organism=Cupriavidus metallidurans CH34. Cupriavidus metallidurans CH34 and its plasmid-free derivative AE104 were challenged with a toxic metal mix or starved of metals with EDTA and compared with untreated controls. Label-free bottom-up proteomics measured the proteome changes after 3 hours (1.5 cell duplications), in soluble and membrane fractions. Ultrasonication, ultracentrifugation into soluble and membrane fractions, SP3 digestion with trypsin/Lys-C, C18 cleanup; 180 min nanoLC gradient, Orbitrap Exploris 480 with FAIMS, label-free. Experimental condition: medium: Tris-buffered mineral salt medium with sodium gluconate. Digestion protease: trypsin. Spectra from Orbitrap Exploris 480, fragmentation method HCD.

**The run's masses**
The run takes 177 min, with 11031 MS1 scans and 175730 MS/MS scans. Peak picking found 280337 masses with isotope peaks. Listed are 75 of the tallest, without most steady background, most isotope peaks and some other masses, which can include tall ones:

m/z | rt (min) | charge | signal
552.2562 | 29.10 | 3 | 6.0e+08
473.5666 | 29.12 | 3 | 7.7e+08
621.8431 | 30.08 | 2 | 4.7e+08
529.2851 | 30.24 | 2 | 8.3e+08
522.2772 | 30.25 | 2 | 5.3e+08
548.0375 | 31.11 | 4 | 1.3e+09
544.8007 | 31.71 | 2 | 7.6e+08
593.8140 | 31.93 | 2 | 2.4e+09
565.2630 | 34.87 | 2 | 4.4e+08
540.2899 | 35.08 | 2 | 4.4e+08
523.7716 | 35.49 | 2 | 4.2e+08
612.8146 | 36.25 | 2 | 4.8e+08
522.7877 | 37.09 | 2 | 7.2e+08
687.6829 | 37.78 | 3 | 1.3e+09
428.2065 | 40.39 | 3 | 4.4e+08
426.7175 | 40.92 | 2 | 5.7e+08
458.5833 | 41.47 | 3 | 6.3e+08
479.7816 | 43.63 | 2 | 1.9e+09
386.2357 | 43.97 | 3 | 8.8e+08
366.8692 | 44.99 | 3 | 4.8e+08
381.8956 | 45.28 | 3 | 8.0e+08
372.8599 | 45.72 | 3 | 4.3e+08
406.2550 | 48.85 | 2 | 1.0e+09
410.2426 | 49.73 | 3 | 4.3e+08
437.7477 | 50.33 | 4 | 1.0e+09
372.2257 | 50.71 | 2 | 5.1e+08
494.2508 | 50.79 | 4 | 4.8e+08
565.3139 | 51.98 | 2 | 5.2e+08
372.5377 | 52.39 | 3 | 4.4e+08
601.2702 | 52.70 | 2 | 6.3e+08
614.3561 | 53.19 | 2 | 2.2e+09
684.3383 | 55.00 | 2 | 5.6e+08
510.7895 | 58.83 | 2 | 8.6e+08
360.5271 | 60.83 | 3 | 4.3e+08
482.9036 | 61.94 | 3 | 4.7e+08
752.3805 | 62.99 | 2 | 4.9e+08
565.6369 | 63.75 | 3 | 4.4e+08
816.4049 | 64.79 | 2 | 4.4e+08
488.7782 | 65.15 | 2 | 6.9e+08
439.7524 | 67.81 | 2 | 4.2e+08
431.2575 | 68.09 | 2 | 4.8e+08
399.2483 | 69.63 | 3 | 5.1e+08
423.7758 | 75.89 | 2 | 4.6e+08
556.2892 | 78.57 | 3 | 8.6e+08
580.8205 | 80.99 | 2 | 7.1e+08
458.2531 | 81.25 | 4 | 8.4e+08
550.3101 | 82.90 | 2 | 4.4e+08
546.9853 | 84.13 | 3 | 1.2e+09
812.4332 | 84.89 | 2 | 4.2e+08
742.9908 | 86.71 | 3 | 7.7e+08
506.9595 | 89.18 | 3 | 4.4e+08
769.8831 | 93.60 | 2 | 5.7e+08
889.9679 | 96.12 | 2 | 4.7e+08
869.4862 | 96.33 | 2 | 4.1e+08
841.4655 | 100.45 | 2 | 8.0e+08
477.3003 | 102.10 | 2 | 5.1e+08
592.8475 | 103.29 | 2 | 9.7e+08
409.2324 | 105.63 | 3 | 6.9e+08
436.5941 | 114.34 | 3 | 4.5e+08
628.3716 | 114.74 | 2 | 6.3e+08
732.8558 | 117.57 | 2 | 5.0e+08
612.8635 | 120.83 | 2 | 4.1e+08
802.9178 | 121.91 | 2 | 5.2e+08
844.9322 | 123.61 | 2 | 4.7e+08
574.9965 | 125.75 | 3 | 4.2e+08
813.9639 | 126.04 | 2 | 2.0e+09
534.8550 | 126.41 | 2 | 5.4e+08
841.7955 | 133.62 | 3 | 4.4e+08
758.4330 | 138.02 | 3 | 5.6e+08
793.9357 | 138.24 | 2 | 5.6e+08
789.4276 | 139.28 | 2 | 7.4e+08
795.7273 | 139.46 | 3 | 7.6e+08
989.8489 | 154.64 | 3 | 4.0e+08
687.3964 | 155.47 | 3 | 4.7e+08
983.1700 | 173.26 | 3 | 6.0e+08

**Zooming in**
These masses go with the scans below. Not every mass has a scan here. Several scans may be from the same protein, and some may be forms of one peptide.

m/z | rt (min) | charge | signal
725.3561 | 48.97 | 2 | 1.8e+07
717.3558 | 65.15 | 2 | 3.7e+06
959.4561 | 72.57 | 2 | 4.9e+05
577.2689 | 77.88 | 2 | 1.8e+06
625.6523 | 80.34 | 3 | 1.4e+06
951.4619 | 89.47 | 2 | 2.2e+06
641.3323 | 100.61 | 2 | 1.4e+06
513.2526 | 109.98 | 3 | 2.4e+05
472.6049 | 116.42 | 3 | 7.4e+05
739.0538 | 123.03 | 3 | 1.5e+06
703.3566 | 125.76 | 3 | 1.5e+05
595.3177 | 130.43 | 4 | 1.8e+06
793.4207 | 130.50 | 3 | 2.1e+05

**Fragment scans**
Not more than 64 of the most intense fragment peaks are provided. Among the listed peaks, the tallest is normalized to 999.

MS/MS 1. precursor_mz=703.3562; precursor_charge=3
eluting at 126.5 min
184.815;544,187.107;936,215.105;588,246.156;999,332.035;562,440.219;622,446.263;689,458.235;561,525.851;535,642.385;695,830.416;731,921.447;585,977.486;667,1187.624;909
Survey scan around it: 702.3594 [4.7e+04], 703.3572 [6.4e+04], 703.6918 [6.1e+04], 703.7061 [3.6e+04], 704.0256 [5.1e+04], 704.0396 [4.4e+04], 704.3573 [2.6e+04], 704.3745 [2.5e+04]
What it could be:
1. DHGLSPVSQPLFSWVPDAR, probable
Protein: threonine-phosphate decarboxylase (cobC, Q1LJM2)
Marked peaks: internal VS = 187.11, y2 = 246.16, y4 = 458.24, y7 = 830.42, b9 = 921.45, y8 = 977.49, y10 = 1187.62

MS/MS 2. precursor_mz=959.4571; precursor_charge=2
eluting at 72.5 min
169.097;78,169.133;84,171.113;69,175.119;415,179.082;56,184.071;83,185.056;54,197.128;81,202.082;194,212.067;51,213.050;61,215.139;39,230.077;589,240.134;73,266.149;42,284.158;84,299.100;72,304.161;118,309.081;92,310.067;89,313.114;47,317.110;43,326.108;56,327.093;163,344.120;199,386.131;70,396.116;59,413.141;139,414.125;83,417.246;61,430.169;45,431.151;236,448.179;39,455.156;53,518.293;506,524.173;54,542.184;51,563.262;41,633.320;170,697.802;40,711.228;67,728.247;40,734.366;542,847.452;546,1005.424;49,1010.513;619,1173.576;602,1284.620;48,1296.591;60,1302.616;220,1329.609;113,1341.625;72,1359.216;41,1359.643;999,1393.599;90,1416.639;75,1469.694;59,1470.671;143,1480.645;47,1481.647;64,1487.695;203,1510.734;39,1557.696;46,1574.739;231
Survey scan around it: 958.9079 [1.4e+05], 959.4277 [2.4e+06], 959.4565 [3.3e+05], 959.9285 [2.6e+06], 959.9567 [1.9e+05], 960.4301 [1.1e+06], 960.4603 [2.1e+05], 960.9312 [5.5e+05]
What it could be:
1. VAAPVSPNLEM[+15.9949]TEIC[+57.0215]DR, probable
Protein: 3-octaprenyl-4-hydroxybenzoate carboxy-lyase (ubiD, Q1LJV5)
Marked peaks: b2 = 171.11, y1 = 175.12, y4 = 563.26, y11-CH4SO = 1329.61, y11 = 1393.60, y12-CH4SO = 1416.64, y12 = 1480.65, y12 13C = 1481.65
Apparently also in the isolation window: NDNSQGEYYLTDTIER, 2+, precursor 959.43. Ions: b2 = 230.08, y2 = 304.16, b3 = 344.12, y3 = 417.25, b4 = 431.15, y4 = 518.29, y5 = 633.32, y6 = 734.37, y7 = 847.45, y8 = 1010.51, y9 = 1173.58, y10 = 1302.62, y11 = 1359.64, y12 = 1487.70, y13 = 1574.74

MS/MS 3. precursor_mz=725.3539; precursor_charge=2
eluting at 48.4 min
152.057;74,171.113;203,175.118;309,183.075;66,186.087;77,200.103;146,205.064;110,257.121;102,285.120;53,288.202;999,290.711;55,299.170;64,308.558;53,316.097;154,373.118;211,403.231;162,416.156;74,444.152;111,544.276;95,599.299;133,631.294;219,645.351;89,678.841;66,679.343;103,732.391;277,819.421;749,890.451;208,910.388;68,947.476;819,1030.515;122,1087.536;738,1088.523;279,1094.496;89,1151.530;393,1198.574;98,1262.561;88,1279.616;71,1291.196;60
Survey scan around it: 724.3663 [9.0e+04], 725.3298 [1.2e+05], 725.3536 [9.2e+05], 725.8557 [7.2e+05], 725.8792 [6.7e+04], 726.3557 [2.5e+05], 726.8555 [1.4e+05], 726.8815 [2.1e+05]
What it could be:
1. VAQGM[+15.9949]GASSLEDLR, secure
Protein: 3-octaprenyl-4-hydroxybenzoate carboxy-lyase (ubiD, Q1LJV5)
Marked peaks: b2 = 171.11, y1 = 175.12, internal QG = 186.09, internal AQ = 200.10, internal GM[+15.9949] = 205.06, y2 = 288.20, b3 = 299.17, y3 = 403.23, b7 = 631.29, y5 = 645.35, y6 = 732.39, y7 = 819.42, y8 = 890.45, y9 = 947.48, y10-CH4SO = 1030.52, y11-CH4SO = 1087.54, y10 = 1094.50, y11 = 1151.53, y12-NH3 = 1262.56, y12 = 1279.62

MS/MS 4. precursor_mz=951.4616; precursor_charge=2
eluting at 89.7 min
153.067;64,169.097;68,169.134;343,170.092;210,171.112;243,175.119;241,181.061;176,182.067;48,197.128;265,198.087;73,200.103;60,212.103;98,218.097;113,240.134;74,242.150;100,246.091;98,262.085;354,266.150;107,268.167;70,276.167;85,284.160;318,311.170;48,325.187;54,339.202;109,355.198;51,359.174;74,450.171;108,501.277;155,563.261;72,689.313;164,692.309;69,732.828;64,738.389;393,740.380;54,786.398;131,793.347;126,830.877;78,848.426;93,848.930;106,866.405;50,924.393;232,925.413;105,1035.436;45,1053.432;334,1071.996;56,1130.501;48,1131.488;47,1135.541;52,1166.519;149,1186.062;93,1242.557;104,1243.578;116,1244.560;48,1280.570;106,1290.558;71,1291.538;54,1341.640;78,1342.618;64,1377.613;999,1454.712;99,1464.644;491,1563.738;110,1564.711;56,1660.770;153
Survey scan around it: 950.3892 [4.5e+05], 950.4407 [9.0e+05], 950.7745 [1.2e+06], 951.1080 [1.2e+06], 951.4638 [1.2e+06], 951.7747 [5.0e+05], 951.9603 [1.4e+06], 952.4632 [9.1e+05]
Against scan 2, the neutral mass is about 15.99 Da lighter. Recurring here: scan 2's b2, y1 and y4. Moved by the same mass: that scan's y11 to 1377.61, y12 to 1464.64.
What it could be:
1. VAAPVSPNLEMTEIC[+57.0215]DR, secure
Protein: 3-octaprenyl-4-hydroxybenzoate carboxy-lyase (ubiD, Q1LJV5)
Marked peaks: internal AP = 169.10, internal PV-CO = 169.13, b2 = 171.11, y1 = 175.12, internal PV = 197.13, internal PN = 212.10, internal AAP = 240.13, b3 = 242.15, internal PVS-H2O = 266.15, internal APV = 268.17, internal PVS = 284.16, internal PNL = 325.19, b4 = 339.20, internal APVS = 355.20, y3 = 450.17, y4 = 563.26, y11(2+) = 689.31, y5 = 692.31, y12(2+) = 732.83, y6 = 793.35, y14(2+) = 830.88, y15(2+) = 866.41, y7 = 924.39, y8-H2O = 1035.44, y8 = 1053.43, y9 = 1166.52, y10 = 1280.57, y11 = 1377.61, y12 = 1464.64, y14 = 1660.77

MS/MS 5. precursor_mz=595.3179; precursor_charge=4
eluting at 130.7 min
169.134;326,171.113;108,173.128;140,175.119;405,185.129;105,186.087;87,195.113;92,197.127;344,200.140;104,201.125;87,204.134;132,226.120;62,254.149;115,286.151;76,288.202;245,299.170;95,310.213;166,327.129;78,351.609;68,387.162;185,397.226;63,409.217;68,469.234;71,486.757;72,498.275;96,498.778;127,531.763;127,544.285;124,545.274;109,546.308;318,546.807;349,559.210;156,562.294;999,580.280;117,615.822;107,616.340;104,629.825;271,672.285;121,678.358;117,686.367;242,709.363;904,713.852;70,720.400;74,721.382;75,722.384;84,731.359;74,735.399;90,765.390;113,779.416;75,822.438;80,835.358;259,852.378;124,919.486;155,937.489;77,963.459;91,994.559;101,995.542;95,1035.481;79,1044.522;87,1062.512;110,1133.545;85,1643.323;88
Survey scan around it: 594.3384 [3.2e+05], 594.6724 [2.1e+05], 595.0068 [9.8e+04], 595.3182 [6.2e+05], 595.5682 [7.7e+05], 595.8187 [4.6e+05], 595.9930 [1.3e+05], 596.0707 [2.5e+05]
What it could be:
1. RDN[+0.9840]GDIYKVPVLANLFGTTQR, secure
Protein: 3-octaprenyl-4-hydroxybenzoate carboxy-lyase (ubiD, Q1LJV5)
Marked peaks: internal VP-CO = 169.13, y1 = 175.12, internal LA = 185.13, internal AN = 186.09, internal VP = 197.13, y2-NH3 = 286.15, internal LAN = 299.17, internal PVL = 310.21, b3 = 387.16, y18(4+) = 498.78, b9(2+) = 531.76, y5-H2O = 544.29, b5 = 559.21, y5 = 562.29, b11(2+) = 629.83, b12(2+) = 686.37, y6 = 709.36, y7 = 822.44, b7 = 835.36, b17(2+) = 937.49, b8 = 963.46, b9 = 1062.51

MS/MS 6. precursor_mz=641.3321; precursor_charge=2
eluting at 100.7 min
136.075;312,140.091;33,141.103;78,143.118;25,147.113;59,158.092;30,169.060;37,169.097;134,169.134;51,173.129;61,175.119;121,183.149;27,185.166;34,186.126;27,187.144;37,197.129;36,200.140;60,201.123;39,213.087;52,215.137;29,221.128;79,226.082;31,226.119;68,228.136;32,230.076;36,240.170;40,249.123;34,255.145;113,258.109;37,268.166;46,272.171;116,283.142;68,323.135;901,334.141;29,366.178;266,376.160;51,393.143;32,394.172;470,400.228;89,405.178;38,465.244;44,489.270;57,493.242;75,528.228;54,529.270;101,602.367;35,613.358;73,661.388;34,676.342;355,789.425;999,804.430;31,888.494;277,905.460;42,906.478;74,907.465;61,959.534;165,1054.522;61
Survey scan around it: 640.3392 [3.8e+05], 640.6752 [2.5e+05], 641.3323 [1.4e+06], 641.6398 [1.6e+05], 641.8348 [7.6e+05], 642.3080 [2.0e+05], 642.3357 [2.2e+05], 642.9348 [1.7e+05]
What it could be:
1. AN[-17.0265]GPAVLFEQPR, favoured
Protein: 3-octaprenyl-4-hydroxybenzoate carboxy-lyase (ubiD, Q1LJV5), if the peptide is right
Marked peaks: internal PA-CO = 141.10, y1-NH3 = 158.09, b2 = 169.06, internal PA = 169.10, y1 = 175.12, b3 = 226.08, internal QP = 226.12, y2-NH3 = 255.15, internal EQ = 258.11, internal PAV = 268.17, y2 = 272.17, b4 = 323.14, a5 = 366.18, b5-H2O = 376.16, b5 = 394.17, y3 = 400.23, internal FEQ = 405.18, a6 = 465.24, internal VLFE = 489.27, b6 = 493.24, y4 = 529.27, y5 = 676.34, y6 = 789.43, y7 = 888.49, y8 = 959.53

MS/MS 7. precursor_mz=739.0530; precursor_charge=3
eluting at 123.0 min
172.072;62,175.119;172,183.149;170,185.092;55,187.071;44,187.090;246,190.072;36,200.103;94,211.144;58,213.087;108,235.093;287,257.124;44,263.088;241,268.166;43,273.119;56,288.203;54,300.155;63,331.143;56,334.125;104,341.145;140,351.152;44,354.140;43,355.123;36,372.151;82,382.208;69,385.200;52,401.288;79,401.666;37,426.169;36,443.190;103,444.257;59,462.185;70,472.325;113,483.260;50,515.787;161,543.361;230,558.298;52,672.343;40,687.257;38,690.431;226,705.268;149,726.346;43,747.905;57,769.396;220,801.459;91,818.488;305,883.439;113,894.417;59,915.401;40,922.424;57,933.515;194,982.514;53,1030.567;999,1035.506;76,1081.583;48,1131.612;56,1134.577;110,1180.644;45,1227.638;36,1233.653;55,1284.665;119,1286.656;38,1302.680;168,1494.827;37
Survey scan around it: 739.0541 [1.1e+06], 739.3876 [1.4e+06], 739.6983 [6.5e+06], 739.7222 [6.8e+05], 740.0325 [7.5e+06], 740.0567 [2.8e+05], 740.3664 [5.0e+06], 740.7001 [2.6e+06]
What it could be:
1. ADLADALDHLVVVNPNNPTAR, secure
Protein: threonine-phosphate decarboxylase (cobC, Q1LJM2)
Marked peaks: y1 = 175.12, b2 = 187.07, b3 = 300.16, y7(2+) = 385.20, y4 = 444.26, y5 = 558.30, y6 = 672.34, y7 = 769.40, y8 = 883.44, b9 = 922.42, y9 = 982.51, b10 = 1035.51, y10 = 1081.58, b11 = 1134.58, y11 = 1180.64, b12 = 1233.65
Apparently also in the isolation window: MMAQGADPIGNTPDQFAALIR, 3+, precursor 739.70. Ions: b2 = 263.09, y2 = 288.20, b3 = 334.13, y3 = 401.29, b4 = 462.19, y4 = 472.33, y5 = 543.36, y6 = 690.43, b7 = 705.27, y7 = 818.49, b9 = 915.40, y8 = 933.52, y9 = 1030.57, y10 = 1131.61, y12 = 1302.68

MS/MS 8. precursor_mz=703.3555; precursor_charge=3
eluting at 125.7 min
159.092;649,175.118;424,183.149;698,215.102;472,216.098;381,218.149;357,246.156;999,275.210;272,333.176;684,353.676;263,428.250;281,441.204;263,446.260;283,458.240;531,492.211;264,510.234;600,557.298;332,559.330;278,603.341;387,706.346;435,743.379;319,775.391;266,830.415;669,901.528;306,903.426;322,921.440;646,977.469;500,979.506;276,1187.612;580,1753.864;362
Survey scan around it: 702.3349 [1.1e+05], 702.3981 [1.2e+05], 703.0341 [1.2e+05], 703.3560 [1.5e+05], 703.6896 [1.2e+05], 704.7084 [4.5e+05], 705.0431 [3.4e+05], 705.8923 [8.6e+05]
The same precursor as scan 1. Shared peaks include scan 1's b9, y2, y4, y7, y8 and y10.
What it could be:
1. DHGLSPVSQPLFSWVPDAR, secure
Protein: threonine-phosphate decarboxylase (cobC, Q1LJM2)
Marked peaks: imm W = 159.09, y1 = 175.12, internal SQ = 216.10, y2 = 246.16, b7(2+) = 353.68, y4-NH3 = 441.20, y4 = 458.24, b5-H2O = 492.21, b5 = 510.23, y5 = 557.30, b7 = 706.35, y6 = 743.38, y7 = 830.42, b9-H2O = 903.43, b9 = 921.44, y8 = 977.47, y10 = 1187.61

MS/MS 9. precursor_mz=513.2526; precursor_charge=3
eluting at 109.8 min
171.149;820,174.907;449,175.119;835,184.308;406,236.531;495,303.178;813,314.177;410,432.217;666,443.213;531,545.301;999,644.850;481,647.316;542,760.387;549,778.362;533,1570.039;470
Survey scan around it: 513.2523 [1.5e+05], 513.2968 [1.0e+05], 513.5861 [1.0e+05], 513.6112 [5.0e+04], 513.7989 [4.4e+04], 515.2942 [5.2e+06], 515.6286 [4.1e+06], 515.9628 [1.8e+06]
What it could be:
1. DLRDFMSQLEQR, secure
Protein: 3-octaprenyl-4-hydroxybenzoate carboxy-lyase (ubiD, Q1LJV5)
Marked peaks: y1 = 175.12, y2 = 303.18, y3 = 432.22, y4 = 545.30, b5 = 647.32, y6 = 760.39, b6 = 778.36

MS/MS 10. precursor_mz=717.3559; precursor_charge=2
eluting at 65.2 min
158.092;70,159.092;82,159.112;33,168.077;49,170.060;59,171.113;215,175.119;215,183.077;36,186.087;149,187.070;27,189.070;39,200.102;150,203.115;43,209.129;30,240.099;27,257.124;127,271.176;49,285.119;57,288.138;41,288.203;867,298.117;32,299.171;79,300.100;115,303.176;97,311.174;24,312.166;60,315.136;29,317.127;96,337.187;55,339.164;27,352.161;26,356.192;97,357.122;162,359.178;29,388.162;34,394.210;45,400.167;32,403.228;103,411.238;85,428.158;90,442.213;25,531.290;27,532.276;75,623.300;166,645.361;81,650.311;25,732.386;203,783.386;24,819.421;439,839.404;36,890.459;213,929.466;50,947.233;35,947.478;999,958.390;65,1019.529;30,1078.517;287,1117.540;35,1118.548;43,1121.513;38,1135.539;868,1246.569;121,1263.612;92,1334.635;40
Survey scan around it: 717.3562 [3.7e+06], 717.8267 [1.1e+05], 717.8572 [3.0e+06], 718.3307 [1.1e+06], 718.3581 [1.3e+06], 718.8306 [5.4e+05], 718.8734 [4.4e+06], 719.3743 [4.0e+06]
Against scan 3, this peptide measures about 16.00 Da lighter. Shared peaks include that scan's y1, y2, y3, y5, y6, y7, y8 and y9. Shifted by that mass: that scan's y10 to 1078.52, y11 to 1135.54.
What it could be:
1. VAQGMGASSLEDLR, secure
Protein: 3-octaprenyl-4-hydroxybenzoate carboxy-lyase (ubiD, Q1LJV5)
Marked peaks: y1-NH3 = 158.09, b2 = 171.11, y1 = 175.12, internal QG = 186.09, internal GM = 189.07, internal AQ = 200.10, internal AQG = 257.12, a3 = 271.18, y2 = 288.20, b3 = 299.17, internal QGM = 317.13, b4-NH3 = 339.16, b4 = 356.19, internal AQGM = 388.16, y3 = 403.23, y4 = 532.28, y12-H2O(2+) = 623.30, y5 = 645.36, y6 = 732.39, y7 = 819.42, y8 = 890.46, y9-H2O = 929.47, y9 = 947.48, y10 = 1078.52, y11-H2O = 1117.54, y11-H2O 13C = 1118.55, y11 = 1135.54, y12-NH3 = 1246.57, y13 = 1334.64

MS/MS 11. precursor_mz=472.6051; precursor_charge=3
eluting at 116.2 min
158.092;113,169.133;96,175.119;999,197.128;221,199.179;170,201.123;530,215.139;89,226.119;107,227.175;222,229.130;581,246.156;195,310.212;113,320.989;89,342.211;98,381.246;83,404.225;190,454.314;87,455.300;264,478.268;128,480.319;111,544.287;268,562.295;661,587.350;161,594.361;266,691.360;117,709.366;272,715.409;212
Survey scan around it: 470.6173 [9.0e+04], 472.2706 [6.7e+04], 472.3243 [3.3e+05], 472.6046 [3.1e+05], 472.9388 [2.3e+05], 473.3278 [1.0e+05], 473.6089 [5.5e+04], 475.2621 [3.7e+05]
Relative to scan 5, this peptide measures about 962.45 Da lighter. Shared peaks include scan 5's y1, y5 and y6.
What it could be:
1. VPVLANLFGTTQR, secure
Protein: 3-octaprenyl-4-hydroxybenzoate carboxy-lyase (ubiD, Q1LJV5)
Marked peaks: y1-NH3 = 158.09, a2 = 169.13, y1 = 175.12, b2 = 197.13, internal PVL = 310.21, y3 = 404.23, b5 = 480.32, y5-H2O = 544.29, y5 = 562.30, b6 = 594.36, y6-H2O = 691.36, y6 = 709.37

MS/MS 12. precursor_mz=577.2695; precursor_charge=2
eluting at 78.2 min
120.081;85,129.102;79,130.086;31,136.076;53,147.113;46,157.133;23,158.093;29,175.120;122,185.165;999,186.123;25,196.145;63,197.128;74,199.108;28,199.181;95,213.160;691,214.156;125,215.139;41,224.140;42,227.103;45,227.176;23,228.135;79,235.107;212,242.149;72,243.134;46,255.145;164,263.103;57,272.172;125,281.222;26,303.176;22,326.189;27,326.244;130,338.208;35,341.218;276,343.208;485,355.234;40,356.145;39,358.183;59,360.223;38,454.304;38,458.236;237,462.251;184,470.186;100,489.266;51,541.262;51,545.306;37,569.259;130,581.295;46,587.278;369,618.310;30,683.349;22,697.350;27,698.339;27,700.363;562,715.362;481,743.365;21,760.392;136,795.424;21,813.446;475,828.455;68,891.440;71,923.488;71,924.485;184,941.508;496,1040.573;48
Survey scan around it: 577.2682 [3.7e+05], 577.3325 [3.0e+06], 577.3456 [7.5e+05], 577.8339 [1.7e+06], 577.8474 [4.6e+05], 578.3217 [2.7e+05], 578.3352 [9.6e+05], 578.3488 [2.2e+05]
Compared with scan 9, the neutral mass is about 384.21 Da lighter. Recurring here: that scan's y1, y2, y4 and y6. Moved by the same mass: that scan's b5 to 263.10 (b2 here).
What it could be:
1. DFMSQLEQR, probable
Protein: 3-octaprenyl-4-hydroxybenzoate carboxy-lyase (ubiD, Q1LJV5)
Marked peaks: imm F = 120.08, y1-NH3 = 158.09, y1 = 175.12, a2 = 235.11, b2 = 263.10, y2 = 303.18, y4 = 545.31, y6-NH3 = 743.37, y6 = 760.39, y7 = 891.44
Apparently also in the isolation window: LVQLLEDAPR, 2+, precursor 577.33. Ions: b2 = 213.16, y2 = 272.17, b3 = 341.22, y3 = 343.21, b4 = 454.30, y4 = 458.24, y5 = 587.28, y6 = 700.36, y7 = 813.45, y8 = 941.51, y9 = 1040.57

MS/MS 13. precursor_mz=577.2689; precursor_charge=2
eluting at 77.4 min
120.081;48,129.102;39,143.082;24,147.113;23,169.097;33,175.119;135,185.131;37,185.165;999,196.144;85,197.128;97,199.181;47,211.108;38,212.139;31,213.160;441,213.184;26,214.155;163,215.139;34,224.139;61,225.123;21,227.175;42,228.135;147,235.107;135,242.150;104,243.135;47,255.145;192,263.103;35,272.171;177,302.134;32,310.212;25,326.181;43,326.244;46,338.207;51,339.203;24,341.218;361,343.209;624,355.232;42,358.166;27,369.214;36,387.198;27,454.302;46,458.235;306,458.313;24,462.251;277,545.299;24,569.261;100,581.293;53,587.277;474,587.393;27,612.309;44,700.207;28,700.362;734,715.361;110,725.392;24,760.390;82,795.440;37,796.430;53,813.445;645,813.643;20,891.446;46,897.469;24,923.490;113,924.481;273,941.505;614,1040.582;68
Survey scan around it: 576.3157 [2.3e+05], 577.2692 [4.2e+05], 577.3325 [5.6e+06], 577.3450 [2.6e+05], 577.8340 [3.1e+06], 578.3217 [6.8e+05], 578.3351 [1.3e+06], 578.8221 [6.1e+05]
Same precursor as scan 12. Recurring here: that scan's b2, y1, y4, y6 and y7.
What it could be:
1. DFMSQLEQR, probable
Protein: 3-octaprenyl-4-hydroxybenzoate carboxy-lyase (ubiD, Q1LJV5)
Marked peaks: imm F = 120.08, y1 = 175.12, a2 = 235.11, b2 = 263.10, y4 = 545.30, y6 = 760.39, y7 = 891.45
Apparently also in the isolation window: LVQLLEDAPR, 2+, precursor 577.33. Ions: b2 = 213.16, y2 = 272.17, b3 = 341.22, y3 = 343.21, b4 = 454.30, y4 = 458.24, y5 = 587.28, y6 = 700.36, y7 = 813.45, y8 = 941.51

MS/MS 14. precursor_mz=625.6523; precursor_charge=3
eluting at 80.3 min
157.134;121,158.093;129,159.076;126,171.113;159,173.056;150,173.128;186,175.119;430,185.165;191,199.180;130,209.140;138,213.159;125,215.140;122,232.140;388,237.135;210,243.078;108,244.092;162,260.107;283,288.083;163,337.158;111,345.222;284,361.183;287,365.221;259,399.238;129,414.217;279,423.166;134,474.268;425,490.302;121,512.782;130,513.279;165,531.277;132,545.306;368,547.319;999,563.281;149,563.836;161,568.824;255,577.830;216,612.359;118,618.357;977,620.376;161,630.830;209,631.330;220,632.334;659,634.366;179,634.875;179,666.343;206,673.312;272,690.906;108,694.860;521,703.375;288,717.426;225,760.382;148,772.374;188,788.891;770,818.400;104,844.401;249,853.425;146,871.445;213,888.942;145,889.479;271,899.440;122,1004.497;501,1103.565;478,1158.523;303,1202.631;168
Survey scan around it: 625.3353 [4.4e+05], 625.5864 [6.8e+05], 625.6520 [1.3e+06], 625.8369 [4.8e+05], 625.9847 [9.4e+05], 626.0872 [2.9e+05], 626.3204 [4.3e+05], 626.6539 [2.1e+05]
What it could be:
1. VAQGMGASSLEDLRDIGR, secure
Protein: 3-octaprenyl-4-hydroxybenzoate carboxy-lyase (ubiD, Q1LJV5)
Marked peaks: y1-NH3 = 158.09, b2 = 171.11, y1 = 175.12, y2 = 232.14, internal MGA = 260.11, y3 = 345.22, y6(2+) = 365.22, y11(2+) = 630.83, y11(2+) 13C = 631.33, y12(2+) = 666.34, y13(2+) = 694.86, y14(2+) = 760.38, y15(2+) = 788.89, y16-NH3(2+) = 844.40
Apparently also in the isolation window: RIEIGKENTIIIDGAGDASAIEGR, 4+, precursor 625.34. Ions: y3 = 361.18, y4 = 474.27, y5 = 545.31, y6 = 632.33, y7 = 703.38, y8 = 818.40

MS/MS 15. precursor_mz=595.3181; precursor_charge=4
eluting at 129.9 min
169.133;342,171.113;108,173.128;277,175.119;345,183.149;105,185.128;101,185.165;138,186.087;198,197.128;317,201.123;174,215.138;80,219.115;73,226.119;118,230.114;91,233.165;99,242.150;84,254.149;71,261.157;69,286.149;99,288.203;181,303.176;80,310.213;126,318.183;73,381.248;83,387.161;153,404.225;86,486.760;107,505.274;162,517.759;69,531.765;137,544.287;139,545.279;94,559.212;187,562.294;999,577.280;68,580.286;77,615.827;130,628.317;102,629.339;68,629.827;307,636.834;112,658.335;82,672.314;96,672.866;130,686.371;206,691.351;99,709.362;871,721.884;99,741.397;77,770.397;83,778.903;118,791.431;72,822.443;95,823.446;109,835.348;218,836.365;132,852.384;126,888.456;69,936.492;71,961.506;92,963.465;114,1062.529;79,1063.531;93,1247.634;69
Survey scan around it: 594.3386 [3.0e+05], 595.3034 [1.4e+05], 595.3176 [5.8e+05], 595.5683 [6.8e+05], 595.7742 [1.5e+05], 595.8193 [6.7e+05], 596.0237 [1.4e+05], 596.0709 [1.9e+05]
Same precursor as scan 5. Recurring here: that scan's b9, b9(2+), b11(2+), b12(2+), y1, y5, y6 and y7.
What it could be:
1. RDN[+0.9840]GDIYKVPVLANLFGTTQR, secure
Protein: 3-octaprenyl-4-hydroxybenzoate carboxy-lyase (ubiD, Q1LJV5)
Marked peaks: internal VP-CO = 169.13, y1 = 175.12, internal LA = 185.13, internal AN = 186.09, internal VP = 197.13, internal TQ = 230.11, y2-NH3 = 286.15, y2 = 303.18, internal PVL = 310.21, internal LFG = 318.18, internal PVLA = 381.25, b3 = 387.16, y3 = 404.23, y4 = 505.27, b9(2+) = 531.77, y5-H2O = 544.29, y5-NH3 = 545.28, b5 = 559.21, y5 = 562.29, b10(2+) = 580.29, b11(2+) = 629.83, b12(2+) = 686.37, y6-H2O = 691.35, y6 = 709.36, b13(2+) = 721.88, y20(3+) = 741.40, b14-NH3(2+) = 770.40, b14(2+) = 778.90, y7 = 822.44, b7 = 835.35, y8 = 936.49, b8 = 963.47, b9 = 1062.53, b9 13C = 1063.53

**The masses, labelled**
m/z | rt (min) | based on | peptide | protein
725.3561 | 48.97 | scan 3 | VAQGM[+15.9949]GASSLEDLR | ubiD
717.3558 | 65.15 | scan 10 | VAQGMGASSLEDLR | ubiD
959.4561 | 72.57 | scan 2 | VAAPVSPNLEM[+15.9949]TEIC[+57.0215]DR | ubiD
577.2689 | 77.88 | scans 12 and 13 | DFMSQLEQR | ubiD
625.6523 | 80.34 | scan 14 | VAQGMGASSLEDLRDIGR | ubiD
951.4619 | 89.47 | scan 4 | VAAPVSPNLEMTEIC[+57.0215]DR | ubiD
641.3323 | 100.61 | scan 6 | AN[-17.0265]GPAVLFEQPR (uncertain) | ubiD, if the peptide is right
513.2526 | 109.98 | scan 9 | DLRDFMSQLEQR | ubiD
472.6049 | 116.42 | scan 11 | VPVLANLFGTTQR | ubiD
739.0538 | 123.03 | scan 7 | ADLADALDHLVVVNPNNPTAR | cobC
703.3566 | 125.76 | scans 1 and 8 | DHGLSPVSQPLFSWVPDAR | cobC
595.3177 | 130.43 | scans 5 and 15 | RDN[+0.9840]GDIYKVPVLANLFGTTQR | ubiD
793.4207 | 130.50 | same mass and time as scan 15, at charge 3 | RDN[+0.9840]GDIYKVPVLANLFGTTQR | ubiD

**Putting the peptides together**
- Scans 1, 7 and 8: 2 peptides of threonine-phosphate decarboxylase (cobC, Q1LJM2). These scans cover residues 125-145 and 267-285 of its 343 residues.
- Scans 2, 3, 4, 5, 9, 10, 11, 12, 13, 14 and 15: 7 peptides of 3-octaprenyl-4-hydroxybenzoate carboxy-lyase (ubiD, Q1LJV5). These scans cover residues 5-16, 22-38 and 54-92 of its 507 residues. Scan 6 may belong here too.